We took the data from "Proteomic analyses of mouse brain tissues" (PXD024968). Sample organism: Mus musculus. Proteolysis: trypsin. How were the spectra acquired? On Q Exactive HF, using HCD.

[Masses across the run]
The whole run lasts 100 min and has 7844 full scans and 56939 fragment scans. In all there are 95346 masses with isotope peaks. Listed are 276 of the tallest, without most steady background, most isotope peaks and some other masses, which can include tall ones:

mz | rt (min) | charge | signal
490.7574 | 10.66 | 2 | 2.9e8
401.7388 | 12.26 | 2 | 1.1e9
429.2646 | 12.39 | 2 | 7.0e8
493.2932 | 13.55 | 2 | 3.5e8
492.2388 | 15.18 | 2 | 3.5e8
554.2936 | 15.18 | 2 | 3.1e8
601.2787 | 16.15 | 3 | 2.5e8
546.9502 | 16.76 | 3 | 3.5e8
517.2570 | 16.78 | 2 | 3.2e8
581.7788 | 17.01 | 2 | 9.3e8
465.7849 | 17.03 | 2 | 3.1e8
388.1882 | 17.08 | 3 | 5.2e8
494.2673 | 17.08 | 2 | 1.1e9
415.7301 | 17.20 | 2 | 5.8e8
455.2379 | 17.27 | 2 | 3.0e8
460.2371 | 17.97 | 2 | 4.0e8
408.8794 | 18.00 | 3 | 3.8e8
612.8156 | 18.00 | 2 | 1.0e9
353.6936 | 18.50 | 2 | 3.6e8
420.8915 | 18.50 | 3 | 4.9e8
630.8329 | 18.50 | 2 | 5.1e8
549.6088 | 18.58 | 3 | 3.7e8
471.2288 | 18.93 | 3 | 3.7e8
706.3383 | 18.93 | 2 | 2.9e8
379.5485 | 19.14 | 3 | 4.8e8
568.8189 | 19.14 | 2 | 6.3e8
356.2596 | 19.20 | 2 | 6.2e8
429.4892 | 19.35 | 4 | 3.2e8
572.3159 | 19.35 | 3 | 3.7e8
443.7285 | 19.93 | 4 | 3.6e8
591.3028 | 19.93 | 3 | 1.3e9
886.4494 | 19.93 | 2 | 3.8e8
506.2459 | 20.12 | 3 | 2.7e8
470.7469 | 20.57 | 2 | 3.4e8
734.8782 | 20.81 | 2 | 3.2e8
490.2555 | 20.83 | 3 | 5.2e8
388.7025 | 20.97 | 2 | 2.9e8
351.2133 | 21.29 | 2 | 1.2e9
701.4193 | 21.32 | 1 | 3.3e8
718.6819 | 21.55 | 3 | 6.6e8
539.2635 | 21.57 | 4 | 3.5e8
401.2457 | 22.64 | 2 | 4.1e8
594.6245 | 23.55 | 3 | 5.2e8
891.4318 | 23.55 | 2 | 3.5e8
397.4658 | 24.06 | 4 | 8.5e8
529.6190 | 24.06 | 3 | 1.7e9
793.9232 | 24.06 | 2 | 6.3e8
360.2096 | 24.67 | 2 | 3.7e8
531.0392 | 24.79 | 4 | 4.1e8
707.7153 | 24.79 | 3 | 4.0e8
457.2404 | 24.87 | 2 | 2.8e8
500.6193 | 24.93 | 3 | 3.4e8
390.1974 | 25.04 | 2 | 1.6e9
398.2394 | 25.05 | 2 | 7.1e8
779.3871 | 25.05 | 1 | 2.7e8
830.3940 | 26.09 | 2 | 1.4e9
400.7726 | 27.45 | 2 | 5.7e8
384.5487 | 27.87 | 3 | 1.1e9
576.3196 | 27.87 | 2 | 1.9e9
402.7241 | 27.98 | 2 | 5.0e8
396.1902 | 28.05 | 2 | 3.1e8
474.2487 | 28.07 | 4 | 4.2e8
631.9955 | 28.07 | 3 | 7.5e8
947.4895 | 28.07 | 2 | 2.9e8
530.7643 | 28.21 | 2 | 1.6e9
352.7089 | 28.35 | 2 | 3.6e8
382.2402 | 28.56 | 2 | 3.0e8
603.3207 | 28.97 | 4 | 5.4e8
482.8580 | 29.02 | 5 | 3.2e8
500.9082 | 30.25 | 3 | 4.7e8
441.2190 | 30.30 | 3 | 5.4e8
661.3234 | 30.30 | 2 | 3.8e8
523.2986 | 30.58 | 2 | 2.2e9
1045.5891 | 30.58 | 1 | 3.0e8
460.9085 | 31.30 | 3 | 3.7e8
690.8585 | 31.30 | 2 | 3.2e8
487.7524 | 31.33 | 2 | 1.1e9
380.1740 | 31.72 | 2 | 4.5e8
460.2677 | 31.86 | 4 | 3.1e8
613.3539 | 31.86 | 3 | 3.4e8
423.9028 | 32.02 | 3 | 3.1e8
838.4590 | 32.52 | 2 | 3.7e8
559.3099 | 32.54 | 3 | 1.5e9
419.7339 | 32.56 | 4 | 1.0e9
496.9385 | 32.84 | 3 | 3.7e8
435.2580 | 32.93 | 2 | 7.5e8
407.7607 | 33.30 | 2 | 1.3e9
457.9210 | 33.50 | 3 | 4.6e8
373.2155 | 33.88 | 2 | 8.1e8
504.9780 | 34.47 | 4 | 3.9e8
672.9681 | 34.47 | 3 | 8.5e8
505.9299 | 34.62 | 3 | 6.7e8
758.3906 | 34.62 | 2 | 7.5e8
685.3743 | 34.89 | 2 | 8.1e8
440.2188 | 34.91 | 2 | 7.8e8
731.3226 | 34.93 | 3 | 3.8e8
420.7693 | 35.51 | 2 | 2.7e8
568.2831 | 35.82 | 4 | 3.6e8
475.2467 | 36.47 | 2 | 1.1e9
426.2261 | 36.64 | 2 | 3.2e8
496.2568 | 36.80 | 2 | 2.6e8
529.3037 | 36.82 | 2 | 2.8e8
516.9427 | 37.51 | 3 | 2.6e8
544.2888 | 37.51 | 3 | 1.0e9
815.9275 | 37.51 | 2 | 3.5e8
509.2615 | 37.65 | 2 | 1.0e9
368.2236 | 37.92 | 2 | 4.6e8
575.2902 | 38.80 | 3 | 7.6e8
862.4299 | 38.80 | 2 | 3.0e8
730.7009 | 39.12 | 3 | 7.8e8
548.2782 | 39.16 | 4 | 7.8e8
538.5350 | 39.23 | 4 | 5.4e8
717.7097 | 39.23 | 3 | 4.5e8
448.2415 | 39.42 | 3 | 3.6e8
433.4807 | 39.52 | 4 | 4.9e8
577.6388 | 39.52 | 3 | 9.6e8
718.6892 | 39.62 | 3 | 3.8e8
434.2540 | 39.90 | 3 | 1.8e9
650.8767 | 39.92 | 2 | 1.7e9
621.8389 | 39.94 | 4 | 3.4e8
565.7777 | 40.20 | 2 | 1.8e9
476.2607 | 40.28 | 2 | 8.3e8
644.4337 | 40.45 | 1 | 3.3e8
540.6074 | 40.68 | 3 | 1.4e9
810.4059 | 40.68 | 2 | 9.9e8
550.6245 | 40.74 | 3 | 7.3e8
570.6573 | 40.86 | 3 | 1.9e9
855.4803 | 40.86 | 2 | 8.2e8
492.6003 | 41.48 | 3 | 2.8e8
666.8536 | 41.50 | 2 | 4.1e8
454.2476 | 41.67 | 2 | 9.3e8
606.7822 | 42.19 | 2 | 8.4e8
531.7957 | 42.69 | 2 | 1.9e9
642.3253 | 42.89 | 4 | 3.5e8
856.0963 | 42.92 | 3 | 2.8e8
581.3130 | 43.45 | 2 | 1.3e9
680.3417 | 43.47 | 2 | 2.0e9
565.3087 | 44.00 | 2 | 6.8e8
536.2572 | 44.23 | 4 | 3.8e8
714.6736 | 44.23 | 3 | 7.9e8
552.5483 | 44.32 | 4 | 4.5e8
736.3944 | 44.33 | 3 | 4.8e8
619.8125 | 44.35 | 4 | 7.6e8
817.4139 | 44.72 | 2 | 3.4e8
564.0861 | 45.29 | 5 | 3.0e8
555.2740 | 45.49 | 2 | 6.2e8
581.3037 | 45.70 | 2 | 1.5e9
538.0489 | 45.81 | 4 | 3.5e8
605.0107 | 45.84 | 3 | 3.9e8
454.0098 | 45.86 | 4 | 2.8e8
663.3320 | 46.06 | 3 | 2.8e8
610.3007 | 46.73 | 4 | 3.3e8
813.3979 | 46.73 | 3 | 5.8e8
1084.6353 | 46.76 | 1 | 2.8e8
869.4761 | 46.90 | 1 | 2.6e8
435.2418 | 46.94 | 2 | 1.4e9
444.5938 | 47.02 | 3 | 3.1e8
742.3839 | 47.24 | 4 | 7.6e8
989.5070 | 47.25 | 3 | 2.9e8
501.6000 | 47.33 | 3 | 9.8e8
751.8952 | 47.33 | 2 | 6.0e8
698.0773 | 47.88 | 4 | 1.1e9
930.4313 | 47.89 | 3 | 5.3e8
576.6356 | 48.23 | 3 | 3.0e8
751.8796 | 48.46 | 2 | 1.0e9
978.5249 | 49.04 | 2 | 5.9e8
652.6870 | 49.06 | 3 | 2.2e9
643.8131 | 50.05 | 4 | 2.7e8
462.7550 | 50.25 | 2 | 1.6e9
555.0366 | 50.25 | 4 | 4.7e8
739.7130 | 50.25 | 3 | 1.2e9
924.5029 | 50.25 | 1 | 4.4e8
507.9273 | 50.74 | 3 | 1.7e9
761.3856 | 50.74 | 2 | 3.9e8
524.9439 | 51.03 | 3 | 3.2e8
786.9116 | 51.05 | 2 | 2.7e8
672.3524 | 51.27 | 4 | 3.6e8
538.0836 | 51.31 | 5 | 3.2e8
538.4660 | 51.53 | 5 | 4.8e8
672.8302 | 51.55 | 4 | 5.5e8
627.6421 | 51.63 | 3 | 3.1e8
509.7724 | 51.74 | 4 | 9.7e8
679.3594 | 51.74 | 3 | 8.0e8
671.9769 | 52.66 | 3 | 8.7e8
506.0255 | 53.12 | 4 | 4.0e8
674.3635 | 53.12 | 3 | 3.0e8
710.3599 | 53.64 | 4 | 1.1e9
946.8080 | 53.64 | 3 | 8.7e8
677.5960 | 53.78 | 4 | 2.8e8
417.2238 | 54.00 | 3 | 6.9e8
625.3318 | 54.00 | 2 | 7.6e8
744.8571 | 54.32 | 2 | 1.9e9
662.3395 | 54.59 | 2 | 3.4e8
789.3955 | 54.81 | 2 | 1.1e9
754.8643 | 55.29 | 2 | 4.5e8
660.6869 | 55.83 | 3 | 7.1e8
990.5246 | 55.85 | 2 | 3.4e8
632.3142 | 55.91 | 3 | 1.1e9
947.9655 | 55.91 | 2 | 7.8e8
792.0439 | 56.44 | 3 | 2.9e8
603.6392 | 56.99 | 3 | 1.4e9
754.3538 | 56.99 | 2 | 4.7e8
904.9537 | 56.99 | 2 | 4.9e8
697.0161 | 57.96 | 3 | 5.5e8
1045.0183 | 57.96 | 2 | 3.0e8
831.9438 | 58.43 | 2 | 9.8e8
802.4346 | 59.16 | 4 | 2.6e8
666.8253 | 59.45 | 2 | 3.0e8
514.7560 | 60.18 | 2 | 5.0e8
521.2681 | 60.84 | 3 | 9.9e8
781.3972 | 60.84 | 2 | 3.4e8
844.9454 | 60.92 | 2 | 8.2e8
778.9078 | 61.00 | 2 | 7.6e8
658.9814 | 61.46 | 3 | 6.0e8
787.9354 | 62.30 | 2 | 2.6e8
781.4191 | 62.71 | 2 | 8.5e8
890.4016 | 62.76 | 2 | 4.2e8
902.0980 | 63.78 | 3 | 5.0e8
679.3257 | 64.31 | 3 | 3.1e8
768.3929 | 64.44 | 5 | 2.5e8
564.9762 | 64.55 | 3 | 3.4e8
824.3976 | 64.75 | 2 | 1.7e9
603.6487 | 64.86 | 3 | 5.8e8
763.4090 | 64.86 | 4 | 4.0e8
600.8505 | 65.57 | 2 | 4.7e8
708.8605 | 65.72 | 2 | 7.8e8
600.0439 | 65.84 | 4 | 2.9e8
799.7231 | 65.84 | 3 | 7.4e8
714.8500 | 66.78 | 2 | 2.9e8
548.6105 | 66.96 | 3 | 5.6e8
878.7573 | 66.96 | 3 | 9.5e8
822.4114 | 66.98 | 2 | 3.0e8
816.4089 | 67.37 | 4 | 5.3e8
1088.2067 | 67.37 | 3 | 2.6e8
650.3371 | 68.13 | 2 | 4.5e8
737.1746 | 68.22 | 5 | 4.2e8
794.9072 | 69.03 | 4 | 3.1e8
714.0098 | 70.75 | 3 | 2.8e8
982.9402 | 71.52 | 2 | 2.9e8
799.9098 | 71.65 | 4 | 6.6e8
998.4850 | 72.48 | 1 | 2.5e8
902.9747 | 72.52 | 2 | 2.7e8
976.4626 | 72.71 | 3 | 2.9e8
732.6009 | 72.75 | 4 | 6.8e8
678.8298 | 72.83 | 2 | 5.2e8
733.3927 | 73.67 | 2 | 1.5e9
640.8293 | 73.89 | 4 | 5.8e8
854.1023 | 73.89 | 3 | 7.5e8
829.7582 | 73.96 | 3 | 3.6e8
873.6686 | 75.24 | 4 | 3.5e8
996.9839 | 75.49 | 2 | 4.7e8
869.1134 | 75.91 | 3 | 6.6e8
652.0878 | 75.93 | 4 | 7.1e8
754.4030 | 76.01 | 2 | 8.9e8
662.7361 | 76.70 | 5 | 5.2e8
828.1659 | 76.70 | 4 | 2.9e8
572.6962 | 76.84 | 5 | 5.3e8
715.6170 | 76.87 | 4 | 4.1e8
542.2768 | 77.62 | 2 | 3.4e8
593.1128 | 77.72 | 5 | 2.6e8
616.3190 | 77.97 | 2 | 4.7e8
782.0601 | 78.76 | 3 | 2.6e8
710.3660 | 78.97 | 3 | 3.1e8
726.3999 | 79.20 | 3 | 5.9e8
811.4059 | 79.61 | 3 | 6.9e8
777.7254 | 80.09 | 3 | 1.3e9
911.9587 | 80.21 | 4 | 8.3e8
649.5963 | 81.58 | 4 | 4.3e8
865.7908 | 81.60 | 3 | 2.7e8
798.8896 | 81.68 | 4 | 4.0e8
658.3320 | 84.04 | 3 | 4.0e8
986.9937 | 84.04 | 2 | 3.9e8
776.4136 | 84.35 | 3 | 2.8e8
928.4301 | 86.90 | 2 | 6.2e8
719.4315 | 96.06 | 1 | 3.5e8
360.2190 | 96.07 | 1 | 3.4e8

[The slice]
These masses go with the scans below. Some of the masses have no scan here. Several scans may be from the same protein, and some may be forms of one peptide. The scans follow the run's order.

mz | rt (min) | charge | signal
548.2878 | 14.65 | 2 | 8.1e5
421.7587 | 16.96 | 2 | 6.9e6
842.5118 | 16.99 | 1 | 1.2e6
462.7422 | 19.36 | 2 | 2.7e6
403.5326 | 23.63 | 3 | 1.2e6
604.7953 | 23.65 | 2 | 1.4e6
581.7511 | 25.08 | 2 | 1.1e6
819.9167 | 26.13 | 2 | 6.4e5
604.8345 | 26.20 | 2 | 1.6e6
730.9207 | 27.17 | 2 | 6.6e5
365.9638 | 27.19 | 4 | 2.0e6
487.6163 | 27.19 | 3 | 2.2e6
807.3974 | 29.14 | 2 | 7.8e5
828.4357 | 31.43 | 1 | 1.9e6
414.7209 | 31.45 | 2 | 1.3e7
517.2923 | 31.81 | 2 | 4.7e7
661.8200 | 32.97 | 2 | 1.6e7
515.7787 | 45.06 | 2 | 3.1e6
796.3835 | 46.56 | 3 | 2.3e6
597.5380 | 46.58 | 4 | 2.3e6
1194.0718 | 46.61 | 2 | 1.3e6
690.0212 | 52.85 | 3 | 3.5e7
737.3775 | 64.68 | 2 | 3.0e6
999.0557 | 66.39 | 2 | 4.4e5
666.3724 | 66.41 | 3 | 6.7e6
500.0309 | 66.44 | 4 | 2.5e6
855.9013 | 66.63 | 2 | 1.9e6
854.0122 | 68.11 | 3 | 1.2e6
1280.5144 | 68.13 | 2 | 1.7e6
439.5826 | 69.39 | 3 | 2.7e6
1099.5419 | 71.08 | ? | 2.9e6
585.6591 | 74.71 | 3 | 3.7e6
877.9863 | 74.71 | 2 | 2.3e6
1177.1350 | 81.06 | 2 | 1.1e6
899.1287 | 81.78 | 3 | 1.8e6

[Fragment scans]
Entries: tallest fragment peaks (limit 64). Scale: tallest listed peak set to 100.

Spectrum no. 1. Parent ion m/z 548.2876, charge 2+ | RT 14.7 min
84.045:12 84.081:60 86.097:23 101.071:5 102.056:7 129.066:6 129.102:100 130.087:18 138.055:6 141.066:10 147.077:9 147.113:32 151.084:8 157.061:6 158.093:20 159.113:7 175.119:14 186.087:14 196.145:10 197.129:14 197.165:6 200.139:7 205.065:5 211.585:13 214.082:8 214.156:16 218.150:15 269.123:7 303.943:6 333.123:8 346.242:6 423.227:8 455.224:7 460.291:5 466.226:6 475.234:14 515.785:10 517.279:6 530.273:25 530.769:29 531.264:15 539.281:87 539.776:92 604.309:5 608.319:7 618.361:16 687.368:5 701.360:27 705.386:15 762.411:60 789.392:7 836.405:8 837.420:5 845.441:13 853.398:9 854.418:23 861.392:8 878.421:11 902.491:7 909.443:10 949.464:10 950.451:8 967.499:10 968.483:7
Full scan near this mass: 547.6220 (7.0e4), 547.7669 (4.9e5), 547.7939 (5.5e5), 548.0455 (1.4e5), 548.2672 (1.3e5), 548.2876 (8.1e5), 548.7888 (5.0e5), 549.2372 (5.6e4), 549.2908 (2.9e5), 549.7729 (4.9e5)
Matched peaks: 84.045 = E-H2O immonium | 84.081 = K-NH3 immonium | 86.097 = L/I immonium | 101.071 = a1 | 102.056 = E immonium | 129.102 = y1-H2O | 130.087 = y1-NH3 | 147.113 = y1 | 200.139 = y2-H2O | 214.156 = a2 | 218.150 = y2 | 346.242 = y3 | 466.226 = b8-H2O++ | 475.234 = b8++ | 539.281 = precursor-H2O++ | 539.776 = precursor-NH3++ | 836.405 = y7-H2O | 854.418 = y7 | 861.392 = b7-NH3 | 878.421 = b7 | 949.464 = b8 | 967.499 = y8
Ranking:
  QLEEEVKAK, carrying a sodium ion in place of a proton (+21.982 Da) at an undetermined site (90%)

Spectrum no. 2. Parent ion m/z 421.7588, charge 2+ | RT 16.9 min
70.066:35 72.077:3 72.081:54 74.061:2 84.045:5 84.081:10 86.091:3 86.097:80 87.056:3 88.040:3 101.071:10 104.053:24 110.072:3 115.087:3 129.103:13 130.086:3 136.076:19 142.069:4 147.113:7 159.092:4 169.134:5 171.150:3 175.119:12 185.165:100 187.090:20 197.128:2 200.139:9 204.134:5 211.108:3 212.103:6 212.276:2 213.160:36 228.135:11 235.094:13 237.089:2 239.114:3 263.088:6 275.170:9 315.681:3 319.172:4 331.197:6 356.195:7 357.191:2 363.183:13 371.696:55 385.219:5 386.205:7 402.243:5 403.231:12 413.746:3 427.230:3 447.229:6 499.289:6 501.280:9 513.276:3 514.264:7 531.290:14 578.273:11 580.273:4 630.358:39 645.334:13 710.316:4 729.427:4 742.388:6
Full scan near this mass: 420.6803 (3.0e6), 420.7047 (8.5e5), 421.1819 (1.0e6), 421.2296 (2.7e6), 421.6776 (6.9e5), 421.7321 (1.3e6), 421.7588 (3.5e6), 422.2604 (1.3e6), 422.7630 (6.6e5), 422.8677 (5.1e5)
Matched peaks: 72.081 = V immonium | 84.045 = Q-NH3 immonium | 84.081 = K-NH3 immonium | 86.097 = L/I immonium | 101.071 = Q immonium | 129.103 = y1-H2O | 130.086 = y1-NH3 | 147.113 = y1 | 185.165 = a2 | 200.139 = internal VQ-CO | 204.134 = y2 | 213.160 = b2 | 228.135 = internal VQ | 275.170 = y3 | 315.681 = y6++ | 356.195 = internal VQQ | 385.219 = y4-H2O | 386.205 = y4-NH3 | 403.231 = y4 | 427.230 = internal VQQA | 514.264 = y5-NH3 | 531.290 = y5 | 630.358 = y6 | 729.427 = y7
Ranking:
  LVVQQAGK (99%)

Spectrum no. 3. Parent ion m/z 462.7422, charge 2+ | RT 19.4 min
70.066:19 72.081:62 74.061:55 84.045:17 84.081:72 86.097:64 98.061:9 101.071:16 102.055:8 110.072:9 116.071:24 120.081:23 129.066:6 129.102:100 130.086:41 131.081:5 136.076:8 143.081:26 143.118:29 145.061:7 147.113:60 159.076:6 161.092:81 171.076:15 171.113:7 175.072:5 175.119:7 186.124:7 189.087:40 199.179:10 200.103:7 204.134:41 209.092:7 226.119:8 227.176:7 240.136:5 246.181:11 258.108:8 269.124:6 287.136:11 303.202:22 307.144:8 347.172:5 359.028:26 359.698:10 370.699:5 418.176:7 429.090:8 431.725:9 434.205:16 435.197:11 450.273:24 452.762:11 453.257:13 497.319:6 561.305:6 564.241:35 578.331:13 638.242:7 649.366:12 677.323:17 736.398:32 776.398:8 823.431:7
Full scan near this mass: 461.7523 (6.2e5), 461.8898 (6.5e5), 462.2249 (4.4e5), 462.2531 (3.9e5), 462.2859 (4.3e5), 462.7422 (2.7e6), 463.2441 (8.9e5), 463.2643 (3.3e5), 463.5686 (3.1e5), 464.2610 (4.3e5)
Matched peaks: 72.081 = V immonium | 74.061 = a1 | 84.045 = Q-NH3 immonium | 84.081 = K-NH3 immonium | 101.071 = Q immonium | 120.081 = F immonium | 129.102 = y1-H2O | 130.086 = y1-NH3 | 131.081 = internal SA-CO | 147.113 = y1 | 159.076 = internal SA | 161.092 = a2 | 171.076 = b2-H2O | 175.072 = internal SS | 186.124 = y2-H2O | 189.087 = b2 | 200.103 = internal AQ | 204.134 = y2 | 258.108 = b3-H2O | 269.124 = internal SAQ-H2O | 287.136 = internal SAQ | 303.202 = y3 | 347.172 = internal AQF | 359.698 = y7-H2O++ | 434.205 = internal SAQF | 450.273 = y4 | 561.305 = y5-NH3 | 578.331 = y5 | 649.366 = y6 | 736.398 = y7 | 823.431 = y8
Ranking:
  TSSAQFVGK (99%)
Likely also present: RYDEIVK, 2+, precursor 461.75. Ions: 246.181 = y2 | 435.197 = b3 | 564.241 = b4 | 677.323 = b5 | 776.398 = b6

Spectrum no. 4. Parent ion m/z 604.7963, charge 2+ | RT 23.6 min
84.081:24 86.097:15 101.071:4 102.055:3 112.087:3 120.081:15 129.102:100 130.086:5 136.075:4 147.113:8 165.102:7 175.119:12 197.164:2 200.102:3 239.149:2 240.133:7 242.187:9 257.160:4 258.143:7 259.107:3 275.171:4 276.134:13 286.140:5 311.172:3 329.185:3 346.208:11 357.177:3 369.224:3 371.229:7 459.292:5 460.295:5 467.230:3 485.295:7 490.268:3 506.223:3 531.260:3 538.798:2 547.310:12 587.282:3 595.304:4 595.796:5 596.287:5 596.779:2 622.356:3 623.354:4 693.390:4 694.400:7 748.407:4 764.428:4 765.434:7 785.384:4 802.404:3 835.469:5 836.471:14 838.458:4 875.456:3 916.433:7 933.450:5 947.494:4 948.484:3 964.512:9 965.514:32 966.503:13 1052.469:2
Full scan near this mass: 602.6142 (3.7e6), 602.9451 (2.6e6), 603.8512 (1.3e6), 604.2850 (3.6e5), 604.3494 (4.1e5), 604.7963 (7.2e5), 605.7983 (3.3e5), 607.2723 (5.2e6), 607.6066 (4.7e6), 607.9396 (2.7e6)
Matched peaks: 101.071 = Q immonium | 102.055 = E immonium | 112.087 = R-NH3 immonium | 120.081 = F immonium | 175.119 = y1 | 259.107 = b2-NH3 | 276.134 = b2 | 467.230 = y8++ | 485.295 = y4 | 531.260 = y9++ | 595.796 = precursor-H2O++ | 596.287 = precursor-NH3++ | 785.384 = y7-NH3 | 802.404 = y7 | 916.433 = y8-NH3 | 933.450 = y8
Ranking:
  FQMTSEGPRR (99%)
Likely also present: IKEAAAYIAQK, 2+, precursor 603.35. Ions: 147.113 = y1 | 242.187 = b2 | 275.171 = y2 | 346.208 = y3 | 371.229 = b3 | 459.292 = y4 | 622.356 = y5 | 693.390 = y6 | 764.428 = y7 | 835.469 = y8 | 964.512 = y9

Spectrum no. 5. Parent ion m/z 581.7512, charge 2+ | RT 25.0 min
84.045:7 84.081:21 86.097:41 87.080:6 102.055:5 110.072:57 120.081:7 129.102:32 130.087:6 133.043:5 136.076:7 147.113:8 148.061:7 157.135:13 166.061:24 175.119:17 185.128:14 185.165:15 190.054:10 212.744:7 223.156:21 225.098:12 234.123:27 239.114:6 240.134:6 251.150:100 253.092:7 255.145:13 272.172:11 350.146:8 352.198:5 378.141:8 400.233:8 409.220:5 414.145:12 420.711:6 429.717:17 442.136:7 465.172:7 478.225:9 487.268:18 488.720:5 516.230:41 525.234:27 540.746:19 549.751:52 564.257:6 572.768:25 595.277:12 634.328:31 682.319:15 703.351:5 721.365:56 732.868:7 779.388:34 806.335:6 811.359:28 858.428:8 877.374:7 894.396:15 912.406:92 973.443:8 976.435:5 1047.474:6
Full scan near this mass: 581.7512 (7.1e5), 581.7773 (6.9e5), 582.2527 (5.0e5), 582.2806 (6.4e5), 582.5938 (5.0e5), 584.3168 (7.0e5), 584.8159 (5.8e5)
Matched peaks: 110.072 = H immonium | 120.081 = F immonium | 175.119 = y1 | 190.054 = b1 | 255.145 = y2-NH3 | 272.172 = y2 | 378.141 = b3-CH4SO | 400.233 = y4 | 414.145 = a3 | 420.711 = y8-H2O++ | 429.717 = y8++ | 442.136 = b3 | 465.172 = b4-CH4SO | 478.225 = y9-H2O++ | 487.268 = y5 | 549.751 = precursor-CH4SO++ | 634.328 = y6 | 703.351 = y7-H2O | 721.365 = y7 | 858.428 = y8 | 973.443 = y9
Ranking:
  (ac)-M(ox)DHSFSGAPR (99%)
Likely also present: LHTESGEFSR, 2+, precursor 581.78. Ions: 251.150 = b2 | 352.198 = b3 | 409.220 = y3 | 682.319 = y6 | 811.359 = y7 | 912.406 = y8

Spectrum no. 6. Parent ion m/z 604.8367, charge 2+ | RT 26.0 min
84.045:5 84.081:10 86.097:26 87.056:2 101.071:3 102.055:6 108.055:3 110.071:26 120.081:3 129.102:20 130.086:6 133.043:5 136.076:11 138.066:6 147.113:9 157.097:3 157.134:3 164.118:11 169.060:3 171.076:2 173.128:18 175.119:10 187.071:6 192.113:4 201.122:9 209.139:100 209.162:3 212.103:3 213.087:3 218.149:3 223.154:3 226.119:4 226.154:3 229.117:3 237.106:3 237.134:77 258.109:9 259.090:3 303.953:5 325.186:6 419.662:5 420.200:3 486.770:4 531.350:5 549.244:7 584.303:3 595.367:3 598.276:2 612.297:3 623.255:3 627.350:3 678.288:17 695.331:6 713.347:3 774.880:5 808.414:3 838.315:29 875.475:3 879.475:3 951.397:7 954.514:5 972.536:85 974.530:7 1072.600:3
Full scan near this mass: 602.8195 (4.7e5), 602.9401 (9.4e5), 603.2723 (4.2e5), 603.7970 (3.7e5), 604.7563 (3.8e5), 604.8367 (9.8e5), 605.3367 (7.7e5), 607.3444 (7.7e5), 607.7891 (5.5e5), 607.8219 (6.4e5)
Matched peaks: 84.045 = E-H2O immonium | 84.081 = K-NH3 immonium | 86.097 = L/I immonium | 101.071 = Q immonium | 102.055 = E immonium | 110.071 = H immonium | 129.102 = y1-H2O | 130.086 = y1-NH3 | 147.113 = y1 | 209.139 = a2 | 237.134 = b2 | 486.770 = y9++ | 531.350 = y5 | 612.297 = internal PSQEGL | 875.475 = y8 | 972.536 = y9
Ranking:
  HVPSQEGLTLK (90%)
Likely also present: EGALC(cam)EENMR, 2+, precursor 604.75. Ions: 175.119 = y1 | 187.071 = b2 | 258.109 = b3 | 420.200 = y3 | 549.244 = y4 | 678.288 = y5 | 838.315 = y6 | 951.397 = y7

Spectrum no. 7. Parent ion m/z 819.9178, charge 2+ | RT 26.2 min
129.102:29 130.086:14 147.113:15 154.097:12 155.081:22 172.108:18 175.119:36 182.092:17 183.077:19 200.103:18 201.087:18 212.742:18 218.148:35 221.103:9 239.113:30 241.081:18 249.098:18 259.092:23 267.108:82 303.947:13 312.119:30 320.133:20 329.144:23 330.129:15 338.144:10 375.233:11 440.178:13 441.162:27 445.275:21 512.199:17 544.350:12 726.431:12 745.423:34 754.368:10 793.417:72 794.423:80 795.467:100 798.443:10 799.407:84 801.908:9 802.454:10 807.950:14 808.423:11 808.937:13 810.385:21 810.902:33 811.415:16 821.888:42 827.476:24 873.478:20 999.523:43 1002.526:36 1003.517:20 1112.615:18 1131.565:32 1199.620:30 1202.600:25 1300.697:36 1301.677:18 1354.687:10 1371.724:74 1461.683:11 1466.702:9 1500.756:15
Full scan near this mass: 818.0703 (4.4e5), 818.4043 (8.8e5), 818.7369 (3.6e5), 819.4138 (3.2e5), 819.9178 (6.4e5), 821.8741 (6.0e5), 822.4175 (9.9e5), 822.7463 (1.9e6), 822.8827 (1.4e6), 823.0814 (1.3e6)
Matched peaks: 175.119 = y1 | 239.113 = a2 | 249.098 = b2-H2O | 267.108 = b2 | 320.133 = b3-H2O | 338.144 = b3 | 375.233 = y3 | 726.431 = y6 | 810.902 = precursor-NH3++ | 827.476 = y7 | 999.523 = y9 | 1112.615 = y10 | 1199.620 = y11 | 1300.697 = y12 | 1354.687 = y13-NH3 | 1371.724 = y13 | 1500.756 = y14
Ranking:
  HEATSLGDTHTLTVR picked at isotope +1 (99%)

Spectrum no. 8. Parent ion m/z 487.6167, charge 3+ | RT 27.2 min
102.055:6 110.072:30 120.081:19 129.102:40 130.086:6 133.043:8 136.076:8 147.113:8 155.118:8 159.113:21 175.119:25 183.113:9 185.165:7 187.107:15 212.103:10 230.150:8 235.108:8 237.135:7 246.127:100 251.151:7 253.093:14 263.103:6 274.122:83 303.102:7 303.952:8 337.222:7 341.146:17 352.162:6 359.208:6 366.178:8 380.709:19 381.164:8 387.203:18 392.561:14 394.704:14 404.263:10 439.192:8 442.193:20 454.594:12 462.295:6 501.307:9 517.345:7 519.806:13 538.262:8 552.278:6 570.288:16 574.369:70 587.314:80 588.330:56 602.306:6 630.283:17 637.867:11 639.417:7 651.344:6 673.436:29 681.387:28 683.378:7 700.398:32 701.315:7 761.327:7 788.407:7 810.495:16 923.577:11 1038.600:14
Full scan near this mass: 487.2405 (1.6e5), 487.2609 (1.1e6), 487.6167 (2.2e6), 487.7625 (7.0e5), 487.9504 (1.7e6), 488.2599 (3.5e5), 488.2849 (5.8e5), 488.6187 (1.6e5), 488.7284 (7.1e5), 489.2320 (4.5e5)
Matched peaks: 110.072 = H immonium | 159.113 = a2 | 175.119 = y1 | 187.107 = b2 | 337.222 = y6++ | 352.162 = internal VHD | 366.178 = internal HDL | 392.561 = y10+++ | 394.704 = b7++ | 404.263 = y3 | 439.192 = internal SVHD | 454.594 = y12+++ | 462.295 = y8++ | 517.345 = y4 | 519.806 = y9++ | 538.262 = b5 | 574.369 = y5 | 588.330 = y10++ | 637.867 = y11++ | 651.344 = b6 | 673.436 = y6 | 681.387 = y12++ | 788.407 = b7 | 810.495 = y7 | 923.577 = y8 | 1038.600 = y9
Ranking:
  VSVHDLHVGITKR (99%)

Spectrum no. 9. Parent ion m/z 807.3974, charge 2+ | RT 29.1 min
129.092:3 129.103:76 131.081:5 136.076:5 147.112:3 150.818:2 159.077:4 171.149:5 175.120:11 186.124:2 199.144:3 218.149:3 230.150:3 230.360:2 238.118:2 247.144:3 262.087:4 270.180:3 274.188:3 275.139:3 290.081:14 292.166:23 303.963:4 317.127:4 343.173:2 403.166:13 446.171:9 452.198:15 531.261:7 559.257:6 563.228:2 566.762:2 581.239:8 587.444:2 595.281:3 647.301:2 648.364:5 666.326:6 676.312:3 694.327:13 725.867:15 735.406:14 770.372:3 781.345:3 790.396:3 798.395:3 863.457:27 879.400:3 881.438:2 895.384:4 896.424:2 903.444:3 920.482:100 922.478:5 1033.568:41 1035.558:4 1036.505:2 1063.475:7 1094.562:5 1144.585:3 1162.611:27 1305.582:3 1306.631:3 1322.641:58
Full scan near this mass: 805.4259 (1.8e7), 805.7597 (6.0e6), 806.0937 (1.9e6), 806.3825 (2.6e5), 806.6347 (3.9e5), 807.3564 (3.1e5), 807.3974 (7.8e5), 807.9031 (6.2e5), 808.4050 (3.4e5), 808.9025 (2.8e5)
Matched peaks: 131.081 = internal AS-CO | 136.076 = Y immonium | 159.077 = internal AS | 175.120 = y1 | 262.087 = internal C(cam)E-CO | 274.188 = y2 | 275.139 = b2-NH3 | 290.081 = internal C(cam)E | 292.166 = b2 | 403.166 = internal C(cam)EI | 452.198 = b3 | 531.261 = internal KC(cam)EI | 563.228 = b4-H2O | 581.239 = b4 | 648.364 = y6 | 666.326 = a5 | 676.312 = b5-H2O | 694.327 = b5 | 725.867 = y14++ | 735.406 = y7 | 798.395 = precursor-H2O++ | 863.457 = y9 | 879.400 = b8 | 920.482 = y10 | 1033.568 = y11 | 1162.611 = y12 | 1322.641 = y13
Ranking:
  YKC(cam)EIGGASSSSIVR (99%)

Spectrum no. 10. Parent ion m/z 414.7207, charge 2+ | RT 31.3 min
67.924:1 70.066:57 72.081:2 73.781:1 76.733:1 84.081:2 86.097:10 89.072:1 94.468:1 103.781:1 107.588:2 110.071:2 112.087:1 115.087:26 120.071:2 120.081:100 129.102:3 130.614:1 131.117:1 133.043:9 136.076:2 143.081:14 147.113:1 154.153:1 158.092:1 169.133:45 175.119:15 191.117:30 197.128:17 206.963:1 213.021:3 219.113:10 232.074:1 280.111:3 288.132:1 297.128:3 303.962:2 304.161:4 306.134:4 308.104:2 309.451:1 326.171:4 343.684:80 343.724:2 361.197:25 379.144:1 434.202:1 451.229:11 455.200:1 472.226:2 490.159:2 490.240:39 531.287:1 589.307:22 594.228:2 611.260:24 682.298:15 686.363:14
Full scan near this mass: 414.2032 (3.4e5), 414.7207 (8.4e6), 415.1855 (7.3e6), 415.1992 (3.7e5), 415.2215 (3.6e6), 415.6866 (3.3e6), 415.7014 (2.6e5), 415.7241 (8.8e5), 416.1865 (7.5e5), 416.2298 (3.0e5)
Matched peaks: 70.066 = P immonium | 72.081 = V immonium | 112.087 = R-NH3 immonium | 115.087 = a2 | 143.081 = b2 | 158.092 = y1-NH3 | 169.133 = internal PV-CO | 175.119 = y1 | 197.128 = internal PV | 326.171 = internal PVE | 343.684 = y5++ | 361.197 = y2 | 472.226 = y3-H2O | 490.240 = y3 | 589.307 = y4 | 686.363 = y5
Ranking:
  AAPVEWR (99%)

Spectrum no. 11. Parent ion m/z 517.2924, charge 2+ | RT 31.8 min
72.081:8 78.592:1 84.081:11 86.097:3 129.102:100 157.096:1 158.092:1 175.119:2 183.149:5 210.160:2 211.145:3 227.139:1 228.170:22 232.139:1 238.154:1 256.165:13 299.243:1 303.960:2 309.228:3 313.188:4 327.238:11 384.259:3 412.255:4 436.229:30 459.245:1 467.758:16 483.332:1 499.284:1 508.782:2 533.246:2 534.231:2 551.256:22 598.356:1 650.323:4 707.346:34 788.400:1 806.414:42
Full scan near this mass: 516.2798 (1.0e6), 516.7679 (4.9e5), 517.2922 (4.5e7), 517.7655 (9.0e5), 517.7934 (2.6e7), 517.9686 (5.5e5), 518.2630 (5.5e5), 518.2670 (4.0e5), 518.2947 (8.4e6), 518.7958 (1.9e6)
Matched peaks: 84.081 = K-NH3 immonium | 86.097 = L/I immonium | 158.092 = y1-NH3 | 175.119 = y1 | 436.229 = y3 | 508.782 = precursor-NH3++ | 598.356 = b5
Ranking:
  KLNLEFNR (80%)

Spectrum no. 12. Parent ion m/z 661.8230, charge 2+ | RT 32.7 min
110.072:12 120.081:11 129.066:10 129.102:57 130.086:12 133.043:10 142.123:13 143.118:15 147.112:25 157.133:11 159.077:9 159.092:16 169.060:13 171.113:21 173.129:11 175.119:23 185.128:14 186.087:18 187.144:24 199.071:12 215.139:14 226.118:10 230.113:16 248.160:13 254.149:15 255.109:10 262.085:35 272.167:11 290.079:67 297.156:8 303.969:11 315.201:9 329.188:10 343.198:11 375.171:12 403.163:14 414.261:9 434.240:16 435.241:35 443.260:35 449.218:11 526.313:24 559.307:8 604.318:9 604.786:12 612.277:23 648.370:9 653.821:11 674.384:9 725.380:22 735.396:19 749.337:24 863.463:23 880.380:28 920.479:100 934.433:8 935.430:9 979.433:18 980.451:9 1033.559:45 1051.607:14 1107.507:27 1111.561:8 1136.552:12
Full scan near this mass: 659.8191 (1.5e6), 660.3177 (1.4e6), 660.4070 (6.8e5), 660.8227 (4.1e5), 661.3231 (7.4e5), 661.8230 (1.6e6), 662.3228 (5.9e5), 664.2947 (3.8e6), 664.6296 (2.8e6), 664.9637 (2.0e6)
Relative to scan 9, this peptide measures about 291.15 Da lighter. Shared peaks include that scan's y1, y6, y7, y9, y10 and y11.
Matched peaks: 133.043 = a1 | 175.119 = y1 | 186.087 = internal GGA | 262.085 = a2 | 290.079 = b2 | 375.171 = a3 | 403.163 = b3 | 648.370 = y6 | 735.396 = y7 | 863.463 = y9 | 920.479 = y10 | 1033.559 = y11
Ranking:
  C(cam)EIGGASSSSIVR (95%)
Likely also present: LTGAVMHYGNMK, 2+, precursor 661.32. Ions: 147.112 = y1 | 215.139 = b2 | 343.198 = b4 | 449.218 = y4 | 612.277 = y5 | 749.337 = y6 | 880.380 = y7 | 1107.507 = y10

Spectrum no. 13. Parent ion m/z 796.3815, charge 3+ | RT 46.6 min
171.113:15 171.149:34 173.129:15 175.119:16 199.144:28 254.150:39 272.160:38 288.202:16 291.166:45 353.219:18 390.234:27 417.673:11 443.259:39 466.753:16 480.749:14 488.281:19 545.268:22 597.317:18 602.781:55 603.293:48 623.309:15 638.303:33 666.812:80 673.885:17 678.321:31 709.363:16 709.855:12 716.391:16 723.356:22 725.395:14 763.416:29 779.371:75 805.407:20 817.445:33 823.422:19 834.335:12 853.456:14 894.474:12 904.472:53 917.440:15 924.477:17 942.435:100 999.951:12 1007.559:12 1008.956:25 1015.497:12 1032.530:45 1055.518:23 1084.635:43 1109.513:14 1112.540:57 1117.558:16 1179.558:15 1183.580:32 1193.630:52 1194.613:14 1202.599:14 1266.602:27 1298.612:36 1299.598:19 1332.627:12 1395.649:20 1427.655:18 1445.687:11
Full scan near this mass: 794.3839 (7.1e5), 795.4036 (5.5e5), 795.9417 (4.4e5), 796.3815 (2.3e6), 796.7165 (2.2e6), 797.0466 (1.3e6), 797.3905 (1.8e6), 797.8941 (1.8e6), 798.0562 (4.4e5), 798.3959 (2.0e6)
Matched peaks: 171.113 = b2 | 254.150 = b3-H2O | 272.160 = b3 | 291.166 = y3 | 353.219 = b4-H2O | 390.234 = y4 | 480.749 = b9++ | 545.268 = b10++ | 602.781 = b11++ | 623.309 = b6 | 638.303 = b12++ | 666.812 = b13++ | 678.321 = y6 | 723.356 = b14++ | 779.371 = y7 | 805.407 = b8-H2O | 823.422 = b8 | 942.435 = y8 | 999.951 = y18-H2O++ | 1008.956 = y18++ | 1055.518 = y9 | 1112.540 = y10 | 1183.580 = y11 | 1298.612 = y12 | 1332.627 = b13 | 1427.655 = y13 | 1445.687 = b14
Ranking:
  GLTVHDLSHEDAGLYTC(cam)QVGSK (99%)

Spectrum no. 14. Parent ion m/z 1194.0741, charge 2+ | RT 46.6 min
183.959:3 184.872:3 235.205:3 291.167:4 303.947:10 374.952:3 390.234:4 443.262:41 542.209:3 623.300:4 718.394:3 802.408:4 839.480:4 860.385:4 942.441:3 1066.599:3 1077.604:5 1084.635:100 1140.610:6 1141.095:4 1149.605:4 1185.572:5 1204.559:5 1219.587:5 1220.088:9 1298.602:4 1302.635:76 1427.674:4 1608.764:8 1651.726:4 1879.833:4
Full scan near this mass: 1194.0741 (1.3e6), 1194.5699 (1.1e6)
The same neutral mass as scan 13, at another charge and at about the same time. Recurring here: that scan's y3, y4, y8 and y12.
Matched peaks: 291.167 = y3 | 390.234 = y4 | 718.394 = b7-H2O | 942.441 = y8 | 1185.572 = precursor-NH3++ | 1204.559 = b11 | 1298.602 = y12 | 1608.764 = b15 | 1651.726 = y15 | 1879.833 = y17
Ranking:
  GLTVHDLSHEDAGLYTC(cam)QVGSK (90%)

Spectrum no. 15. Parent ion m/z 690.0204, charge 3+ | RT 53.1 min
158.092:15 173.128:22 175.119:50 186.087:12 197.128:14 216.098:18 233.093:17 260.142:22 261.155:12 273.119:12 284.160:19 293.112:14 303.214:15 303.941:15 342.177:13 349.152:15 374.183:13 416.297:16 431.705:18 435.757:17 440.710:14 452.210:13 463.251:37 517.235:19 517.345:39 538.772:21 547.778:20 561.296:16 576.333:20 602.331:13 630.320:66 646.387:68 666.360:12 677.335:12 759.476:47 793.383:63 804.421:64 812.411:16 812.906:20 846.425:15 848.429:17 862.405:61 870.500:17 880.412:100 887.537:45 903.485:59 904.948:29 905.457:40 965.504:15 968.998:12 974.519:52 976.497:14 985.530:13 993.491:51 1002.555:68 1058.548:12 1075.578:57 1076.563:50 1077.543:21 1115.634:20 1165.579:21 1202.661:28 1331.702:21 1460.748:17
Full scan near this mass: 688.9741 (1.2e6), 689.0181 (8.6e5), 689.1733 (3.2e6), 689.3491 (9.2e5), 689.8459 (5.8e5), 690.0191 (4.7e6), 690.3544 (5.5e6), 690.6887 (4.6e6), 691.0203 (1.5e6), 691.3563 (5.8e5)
Matched peaks: 158.092 = y1-NH3 | 175.119 = y1 | 260.142 = b2 | 303.214 = y2 | 349.152 = internal NAY | 374.183 = b3 | 416.297 = y3 | 435.757 = y7-NH3++ | 517.345 = y4 | 646.387 = y5 | 666.360 = y11++ | 759.476 = y6 | 812.411 = y13++ | 812.906 = y13++ iso1 | 870.500 = y7-NH3 | 887.537 = y7 | 904.948 = y15++ | 905.457 = y15++ iso1 | 968.998 = y16++ | 985.530 = y8-NH3 | 1002.555 = y8 | 1115.634 = y9 | 1202.661 = y10 | 1331.702 = y11 | 1460.748 = y12
Ranking:
  MKNAYEESLDQLETLKR (99%)

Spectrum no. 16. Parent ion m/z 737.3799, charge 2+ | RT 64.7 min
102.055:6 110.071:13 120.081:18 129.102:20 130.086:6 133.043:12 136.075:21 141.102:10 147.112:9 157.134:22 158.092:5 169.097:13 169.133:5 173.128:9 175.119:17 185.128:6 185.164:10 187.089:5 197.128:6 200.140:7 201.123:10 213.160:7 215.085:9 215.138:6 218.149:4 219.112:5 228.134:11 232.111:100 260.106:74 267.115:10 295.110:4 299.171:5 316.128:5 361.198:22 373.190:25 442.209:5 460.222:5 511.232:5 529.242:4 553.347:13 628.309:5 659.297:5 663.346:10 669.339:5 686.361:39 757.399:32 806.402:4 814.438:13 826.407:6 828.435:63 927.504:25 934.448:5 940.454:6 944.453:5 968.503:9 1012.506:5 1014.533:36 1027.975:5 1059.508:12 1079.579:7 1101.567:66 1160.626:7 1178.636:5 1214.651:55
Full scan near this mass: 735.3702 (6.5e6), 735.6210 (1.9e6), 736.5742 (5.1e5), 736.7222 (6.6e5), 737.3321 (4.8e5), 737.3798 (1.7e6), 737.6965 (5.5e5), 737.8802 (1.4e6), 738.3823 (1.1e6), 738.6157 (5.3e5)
Against scan 10, this peptide measures about 645.32 Da heavier. Shared peaks include scan 10's y1, y2 and y5.
Matched peaks: 102.055 = E immonium | 133.043 = a1 | 141.102 = internal AP-CO | 158.092 = y1-NH3 | 169.097 = internal AP | 169.133 = internal PV-CO | 173.128 = internal LS-CO | 175.119 = y1 | 185.164 = internal VL-CO | 197.128 = internal PV | 201.123 = internal LS | 213.160 = internal VL | 232.111 = a2 | 260.106 = b2 | 316.128 = internal EW | 361.198 = y2 | 373.190 = b3 | 442.209 = b4-H2O | 460.222 = b4 | 529.242 = b5-H2O | 628.309 = b6-H2O | 669.339 = y5-NH3 | 686.361 = y5 | 757.399 = y6 | 828.435 = y7 | 927.504 = y8 | 1014.533 = y9 | 1101.567 = y10 | 1214.651 = y11
Ranking:
  C(cam)VLSSVAAPVEWR (99%)

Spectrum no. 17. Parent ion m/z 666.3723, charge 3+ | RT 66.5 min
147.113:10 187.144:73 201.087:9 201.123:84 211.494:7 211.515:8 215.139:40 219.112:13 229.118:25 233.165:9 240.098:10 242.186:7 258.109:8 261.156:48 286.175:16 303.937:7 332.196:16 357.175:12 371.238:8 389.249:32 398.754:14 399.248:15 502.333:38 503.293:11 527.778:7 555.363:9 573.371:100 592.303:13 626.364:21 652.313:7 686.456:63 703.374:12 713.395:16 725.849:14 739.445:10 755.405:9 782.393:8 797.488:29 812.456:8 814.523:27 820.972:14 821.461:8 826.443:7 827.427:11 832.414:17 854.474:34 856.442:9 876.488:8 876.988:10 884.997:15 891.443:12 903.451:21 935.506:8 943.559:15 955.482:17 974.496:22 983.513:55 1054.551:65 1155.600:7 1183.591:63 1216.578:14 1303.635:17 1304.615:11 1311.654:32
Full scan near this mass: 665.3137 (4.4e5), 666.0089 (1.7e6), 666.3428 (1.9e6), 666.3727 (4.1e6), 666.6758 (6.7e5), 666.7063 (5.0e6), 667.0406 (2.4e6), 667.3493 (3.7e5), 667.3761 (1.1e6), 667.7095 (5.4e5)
Matched peaks: 147.113 = y1 | 201.087 = internal EA | 201.123 = a2 | 229.118 = b2 | 240.098 = internal EQ-H2O | 242.186 = internal LK | 258.109 = internal EQ | 261.156 = y3 | 357.175 = b3 | 371.238 = y4-H2O | 389.249 = y4 | 399.248 = y8-NH3++ | 502.333 = y5 | 527.778 = b9++ | 573.371 = y6 | 592.303 = b10++ | 626.364 = b5 | 686.456 = y7 | 739.445 = b6 | 797.488 = y8-NH3 | 812.456 = y15-NH3++ | 814.523 = y8 | 820.972 = y15++ | 854.474 = b7 | 876.488 = y16-NH3++ | 876.988 = y16-NH3++ iso1 | 884.997 = y16++ | 943.559 = y9 | 983.513 = b8 | 1054.551 = b9 | 1155.600 = a10 | 1183.591 = b10 | 1311.654 = b11
Ranking:
  DLQLRLDEAEQLALKGGK (99%)

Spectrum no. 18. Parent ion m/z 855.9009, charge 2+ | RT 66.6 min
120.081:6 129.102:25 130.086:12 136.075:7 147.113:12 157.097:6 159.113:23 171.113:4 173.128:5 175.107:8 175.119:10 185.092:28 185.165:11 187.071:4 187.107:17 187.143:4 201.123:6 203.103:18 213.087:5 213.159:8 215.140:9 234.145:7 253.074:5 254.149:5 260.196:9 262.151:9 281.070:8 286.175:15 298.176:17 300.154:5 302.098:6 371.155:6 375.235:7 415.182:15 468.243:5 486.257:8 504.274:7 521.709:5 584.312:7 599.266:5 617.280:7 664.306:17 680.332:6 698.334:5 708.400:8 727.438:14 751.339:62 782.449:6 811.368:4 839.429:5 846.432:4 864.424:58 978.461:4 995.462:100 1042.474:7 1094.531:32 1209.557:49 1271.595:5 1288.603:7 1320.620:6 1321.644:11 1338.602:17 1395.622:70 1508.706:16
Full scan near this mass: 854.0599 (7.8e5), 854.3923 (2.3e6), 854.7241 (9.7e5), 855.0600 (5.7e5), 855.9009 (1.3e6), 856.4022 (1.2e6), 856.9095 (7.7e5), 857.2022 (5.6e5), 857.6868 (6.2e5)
Matched peaks: 171.113 = internal LG | 173.128 = internal LS-CO | 175.107 = a2 | 175.119 = y1 | 185.092 = b2-H2O | 187.071 = internal GE | 187.143 = internal TL-CO | 201.123 = internal LS | 203.103 = b2 | 215.140 = internal TL | 262.151 = y2 | 298.176 = b3-H2O | 300.154 = internal LGE | 302.098 = internal GED | 375.235 = y3 | 415.182 = internal LGED | 504.274 = y4 | 599.266 = b6-H2O | 617.280 = b6 | 664.306 = y5 | 698.334 = b7-H2O | 751.339 = y6 | 864.424 = y7 | 995.462 = y8 | 1094.531 = y9 | 1209.557 = y10 | 1338.602 = y11 | 1395.622 = y12 | 1508.706 = y13
Ranking:
  TTLGEDVMLSC(cam)ELSR (90%)

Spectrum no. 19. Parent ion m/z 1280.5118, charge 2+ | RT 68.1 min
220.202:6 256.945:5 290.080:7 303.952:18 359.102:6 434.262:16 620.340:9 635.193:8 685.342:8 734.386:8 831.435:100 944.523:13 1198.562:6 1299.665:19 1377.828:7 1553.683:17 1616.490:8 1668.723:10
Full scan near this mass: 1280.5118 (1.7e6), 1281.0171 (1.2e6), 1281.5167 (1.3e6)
Matched peaks: 290.080 = b2 | 359.102 = b3-H2O | 434.262 = y4 | 620.340 = y5 | 635.193 = b5 | 734.386 = y6 | 831.435 = y7 | 944.523 = y8 | 1553.683 = y14 | 1616.490 = b14 | 1668.723 = y15
Ranking:
  C(cam)ESEEQEDGGGC(cam)YDIPNWSSLK (90%)

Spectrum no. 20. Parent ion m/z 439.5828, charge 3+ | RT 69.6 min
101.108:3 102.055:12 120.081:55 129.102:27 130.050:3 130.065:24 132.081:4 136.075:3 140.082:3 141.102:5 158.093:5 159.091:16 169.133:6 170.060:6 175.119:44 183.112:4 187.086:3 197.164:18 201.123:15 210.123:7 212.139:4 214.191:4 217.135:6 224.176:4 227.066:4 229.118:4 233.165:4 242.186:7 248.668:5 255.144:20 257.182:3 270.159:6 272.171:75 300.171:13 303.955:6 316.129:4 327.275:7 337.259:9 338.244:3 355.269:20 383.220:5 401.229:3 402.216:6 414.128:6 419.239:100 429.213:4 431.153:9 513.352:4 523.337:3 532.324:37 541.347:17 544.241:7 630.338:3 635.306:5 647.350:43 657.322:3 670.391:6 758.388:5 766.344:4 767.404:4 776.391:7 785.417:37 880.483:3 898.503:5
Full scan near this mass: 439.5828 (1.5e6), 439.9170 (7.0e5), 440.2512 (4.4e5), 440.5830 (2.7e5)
Matched peaks: 101.108 = a1 | 102.055 = E immonium | 120.081 = F immonium | 158.093 = y1-NH3 | 159.091 = W immonium | 169.133 = b3-H2O++ | 175.119 = y1 | 201.123 = internal DI-CO | 210.123 = y3++ | 214.191 = a2 | 224.176 = b2-H2O | 229.118 = internal DI | 242.186 = b2 | 255.144 = y2-NH3 | 272.171 = y2 | 300.171 = internal IW | 316.129 = internal WE | 327.275 = a3 | 337.259 = b3-H2O | 338.244 = b3-NH3 | 355.269 = b3 | 401.229 = y3-H2O | 402.216 = y3-NH3 | 419.239 = y3 | 429.213 = internal IWE | 431.153 = internal WED | 513.352 = a4 | 523.337 = b4-H2O | 532.324 = y4 | 541.347 = b4 | 544.241 = internal IWED | 647.350 = y5 | 670.391 = b5 | 758.388 = y6-H2O | 767.404 = b6-H2O | 776.391 = y6 | 785.417 = b6 | 880.483 = b7-H2O | 898.503 = b7
Ranking:
  KIIWEDIFPR (99%)

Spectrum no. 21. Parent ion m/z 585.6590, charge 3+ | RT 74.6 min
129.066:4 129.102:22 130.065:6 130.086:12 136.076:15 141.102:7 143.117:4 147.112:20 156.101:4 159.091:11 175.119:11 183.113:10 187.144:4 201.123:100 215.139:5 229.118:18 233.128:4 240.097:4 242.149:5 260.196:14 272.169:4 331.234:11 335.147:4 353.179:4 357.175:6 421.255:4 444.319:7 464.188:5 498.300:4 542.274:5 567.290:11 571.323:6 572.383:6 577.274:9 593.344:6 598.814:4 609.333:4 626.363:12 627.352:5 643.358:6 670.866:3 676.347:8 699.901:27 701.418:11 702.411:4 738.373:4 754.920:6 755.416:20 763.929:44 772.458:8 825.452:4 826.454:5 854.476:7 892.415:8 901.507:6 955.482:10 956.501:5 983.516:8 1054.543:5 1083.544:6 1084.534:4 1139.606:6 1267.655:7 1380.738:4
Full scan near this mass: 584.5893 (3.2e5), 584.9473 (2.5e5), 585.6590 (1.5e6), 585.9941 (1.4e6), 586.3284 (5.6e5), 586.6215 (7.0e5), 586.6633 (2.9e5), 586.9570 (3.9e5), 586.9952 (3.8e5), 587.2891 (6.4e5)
Against scan 17, this peptide measures about 242.14 Da lighter. Recurring here: scan 17's b2, b3, b5, b7, b8, b9 and y1. Moved by the same mass: scan 17's y5 to 260.196 (y2 here), y6 to 331.234 (y3 here), y7 to 444.319 (y4 here), y8 to 572.383 (y5 here), y9 to 701.418 (y6 here).
Matched peaks: 129.102 = y1-H2O | 130.086 = y1-NH3 | 147.112 = y1 | 201.123 = a2 | 229.118 = b2 | 242.149 = internal LQ | 260.196 = y2 | 331.234 = y3 | 357.175 = b3 | 444.319 = y4 | 498.300 = internal LRLD | 572.383 = y5 | 609.333 = b5-NH3 | 626.363 = b5 | 643.358 = y11++ | 699.901 = y12++ | 701.418 = y6 | 754.920 = y13-H2O++ | 763.929 = y13++ | 772.458 = y7 | 854.476 = b7 | 901.507 = y8 | 983.516 = b8 | 1054.543 = b9
Ranking:
  DLQLRLDEAEQLALK (99%)
Likely also present: FGIGSYLQSEVIEC(cam)R, 3+, precursor 586.62. Ions: 175.119 = y1 | 335.147 = y2 | 464.188 = y3 | 577.274 = y4 | 676.347 = y5 | 892.415 = y7

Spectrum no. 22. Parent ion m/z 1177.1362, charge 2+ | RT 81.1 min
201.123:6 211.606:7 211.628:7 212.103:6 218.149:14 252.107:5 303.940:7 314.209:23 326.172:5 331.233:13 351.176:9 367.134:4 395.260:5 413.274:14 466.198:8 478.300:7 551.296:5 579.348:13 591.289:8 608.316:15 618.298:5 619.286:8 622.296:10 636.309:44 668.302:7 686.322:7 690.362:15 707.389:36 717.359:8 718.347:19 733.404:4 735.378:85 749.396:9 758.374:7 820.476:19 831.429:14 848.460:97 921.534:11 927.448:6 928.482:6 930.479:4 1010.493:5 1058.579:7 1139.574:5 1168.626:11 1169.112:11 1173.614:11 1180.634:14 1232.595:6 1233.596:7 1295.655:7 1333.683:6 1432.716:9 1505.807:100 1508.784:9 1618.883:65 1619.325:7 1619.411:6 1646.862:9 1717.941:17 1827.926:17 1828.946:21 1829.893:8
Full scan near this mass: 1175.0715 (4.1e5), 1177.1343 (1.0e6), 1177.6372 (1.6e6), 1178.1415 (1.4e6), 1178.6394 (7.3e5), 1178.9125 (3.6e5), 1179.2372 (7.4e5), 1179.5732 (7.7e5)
Matched peaks: 201.123 = y2-NH3 | 218.149 = y2 | 252.107 = internal NH | 314.209 = y3-NH3 | 326.172 = internal PLD | 331.233 = y3 | 351.176 = internal NHV | 367.134 = internal DNH | 478.300 = y4 | 579.348 = y5 | 608.316 = a6 | 618.298 = b6-H2O | 619.286 = b6-NH3 | 636.309 = b6 | 717.359 = b7-H2O | 718.347 = b7-NH3 | 735.378 = b7 | 758.374 = b14-H2O++ | 820.476 = y7 | 831.429 = b8-NH3 | 848.460 = b8 | 921.534 = y8 | 928.482 = b9-NH3 | 1058.579 = b10 | 1168.626 = precursor-NH3++ | 1173.614 = b11 | 1180.634 = y10 | 1295.655 = y11 | 1432.716 = b13 | 1505.807 = y13 | 1618.883 = y14 | 1646.862 = b15 | 1717.941 = y15
Ranking:
  IGVDNHVLPLDC(cam)VTLQTFLAK (99%)

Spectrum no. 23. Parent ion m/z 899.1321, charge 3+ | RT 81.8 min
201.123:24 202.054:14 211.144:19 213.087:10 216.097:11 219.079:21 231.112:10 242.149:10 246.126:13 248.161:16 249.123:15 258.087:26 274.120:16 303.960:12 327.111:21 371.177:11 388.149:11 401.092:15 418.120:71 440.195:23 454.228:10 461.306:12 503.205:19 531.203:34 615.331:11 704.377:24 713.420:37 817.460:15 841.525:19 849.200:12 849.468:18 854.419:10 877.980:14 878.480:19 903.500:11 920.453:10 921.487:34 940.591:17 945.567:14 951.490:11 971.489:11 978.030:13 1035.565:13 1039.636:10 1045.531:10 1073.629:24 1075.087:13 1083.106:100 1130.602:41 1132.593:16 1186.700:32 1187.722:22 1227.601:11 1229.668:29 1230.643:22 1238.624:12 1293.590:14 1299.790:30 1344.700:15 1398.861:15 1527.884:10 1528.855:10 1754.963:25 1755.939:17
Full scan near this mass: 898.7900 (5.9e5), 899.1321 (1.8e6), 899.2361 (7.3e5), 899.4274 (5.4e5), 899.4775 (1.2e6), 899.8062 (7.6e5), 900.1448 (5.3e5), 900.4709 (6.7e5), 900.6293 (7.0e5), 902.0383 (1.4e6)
Matched peaks: 248.161 = y2 | 258.087 = b2 | 371.177 = internal PC(cam)L | 418.120 = b3 | 531.203 = b4 | 615.331 = y10++ | 854.419 = b7 | 877.980 = y15++ | 878.480 = y15++ iso1 | 921.487 = y16++ | 978.030 = y17++ | 1083.106 = y19++ | 1130.602 = y9 | 1229.668 = y10 | 1238.624 = b11 | 1344.700 = y11 | 1754.963 = y15
Ranking:
  C(cam)PC(cam)LPLLSPSLLDVPC(cam)RLNEITK (90%)

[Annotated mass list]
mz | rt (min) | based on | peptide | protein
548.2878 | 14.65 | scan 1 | QLEEEVKAK with a sodium ion in place of a proton (+21.982 Da); the site is not settled | Myh2 (or a close relative)
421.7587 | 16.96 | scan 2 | LVVQQAGK | Obscn
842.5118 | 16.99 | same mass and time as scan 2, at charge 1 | LVVQQAGK | Obscn
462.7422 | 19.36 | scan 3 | TSSAQFVGK | Obscn
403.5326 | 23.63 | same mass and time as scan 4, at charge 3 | FQMTSEGPRR | Obscn
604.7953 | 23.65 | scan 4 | FQMTSEGPRR | Obscn
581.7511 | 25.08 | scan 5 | (ac)-M(ox)DHSFSGAPR | Obscn
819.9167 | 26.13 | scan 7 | HEATSLGDTHTLTVR picked at isotope +1 | Obscn
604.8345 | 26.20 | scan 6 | HVPSQEGLTLK | Obscn
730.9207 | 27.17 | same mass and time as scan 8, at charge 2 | VSVHDLHVGITKR | Obscn
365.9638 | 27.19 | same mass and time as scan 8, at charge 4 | VSVHDLHVGITKR | Obscn
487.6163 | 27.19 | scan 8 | VSVHDLHVGITKR | Obscn
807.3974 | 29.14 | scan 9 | YKC(cam)EIGGASSSSIVR | Obscn
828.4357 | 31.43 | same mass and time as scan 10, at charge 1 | AAPVEWR | Obscn
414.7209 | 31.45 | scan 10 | AAPVEWR | Obscn
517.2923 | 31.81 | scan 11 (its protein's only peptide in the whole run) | KLNLEFNR (uncertain) | Pcdhb2, if the peptide is right (rests on one peptide)
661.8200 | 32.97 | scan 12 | C(cam)EIGGASSSSIVR | Obscn
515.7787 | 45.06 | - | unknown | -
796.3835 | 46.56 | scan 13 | GLTVHDLSHEDAGLYTC(cam)QVGSK | Obscn
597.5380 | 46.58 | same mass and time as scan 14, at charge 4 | GLTVHDLSHEDAGLYTC(cam)QVGSK | Obscn
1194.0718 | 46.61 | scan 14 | GLTVHDLSHEDAGLYTC(cam)QVGSK | Obscn
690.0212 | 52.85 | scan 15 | MKNAYEESLDQLETLKR | Myh2
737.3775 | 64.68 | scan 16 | C(cam)VLSSVAAPVEWR | Obscn
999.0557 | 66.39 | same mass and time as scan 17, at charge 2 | DLQLRLDEAEQLALKGGK | Myh2
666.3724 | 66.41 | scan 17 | DLQLRLDEAEQLALKGGK | Myh2
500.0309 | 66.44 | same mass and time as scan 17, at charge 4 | DLQLRLDEAEQLALKGGK | Myh2
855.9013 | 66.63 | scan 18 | TTLGEDVMLSC(cam)ELSR | Obscn
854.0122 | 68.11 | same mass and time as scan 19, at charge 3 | C(cam)ESEEQEDGGGC(cam)YDIPNWSSLK | Agl
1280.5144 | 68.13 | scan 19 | C(cam)ESEEQEDGGGC(cam)YDIPNWSSLK | Agl
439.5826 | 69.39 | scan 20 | KIIWEDIFPR | Agl
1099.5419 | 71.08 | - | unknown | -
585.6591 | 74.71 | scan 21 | DLQLRLDEAEQLALK | Myh2
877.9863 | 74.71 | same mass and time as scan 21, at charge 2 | DLQLRLDEAEQLALK | Myh2
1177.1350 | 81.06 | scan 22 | IGVDNHVLPLDC(cam)VTLQTFLAK | Agl
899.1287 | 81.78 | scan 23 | C(cam)PC(cam)LPLLSPSLLDVPC(cam)RLNEITK | Agl

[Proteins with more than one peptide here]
- Scans 1, 15, 17 and 21: 4 peptides of Myosin-2 (Myh2, G3UW82). These scans cover residues 1325-1333, 1491-1507 and 1799-1816 of its 1942 residues. 1 of the peptides could also come from a close relative.
- Scans 2, 3, 4, 5, 6, 7, 8, 9, 10, 12, 13, 14, 16 and 18: 13 peptides of Obscurin (Obscn, A2AAJ9). These scans cover residues 1-10, 920-927, 2198-2212, 2287-2296, 3134-3155, 3161-3173, 3270-3284, 3393-3403, 3597-3611, 3638-3650 and 3703-3711 of its 8886 residues.
- Scans 19, 20, 22 and 23: 4 peptides of Glycogen debranching enzyme (Agl, F8VPN4). These scans cover residues 115-135, 286-295, 911-932 and 1053-1075 of its 1532 residues.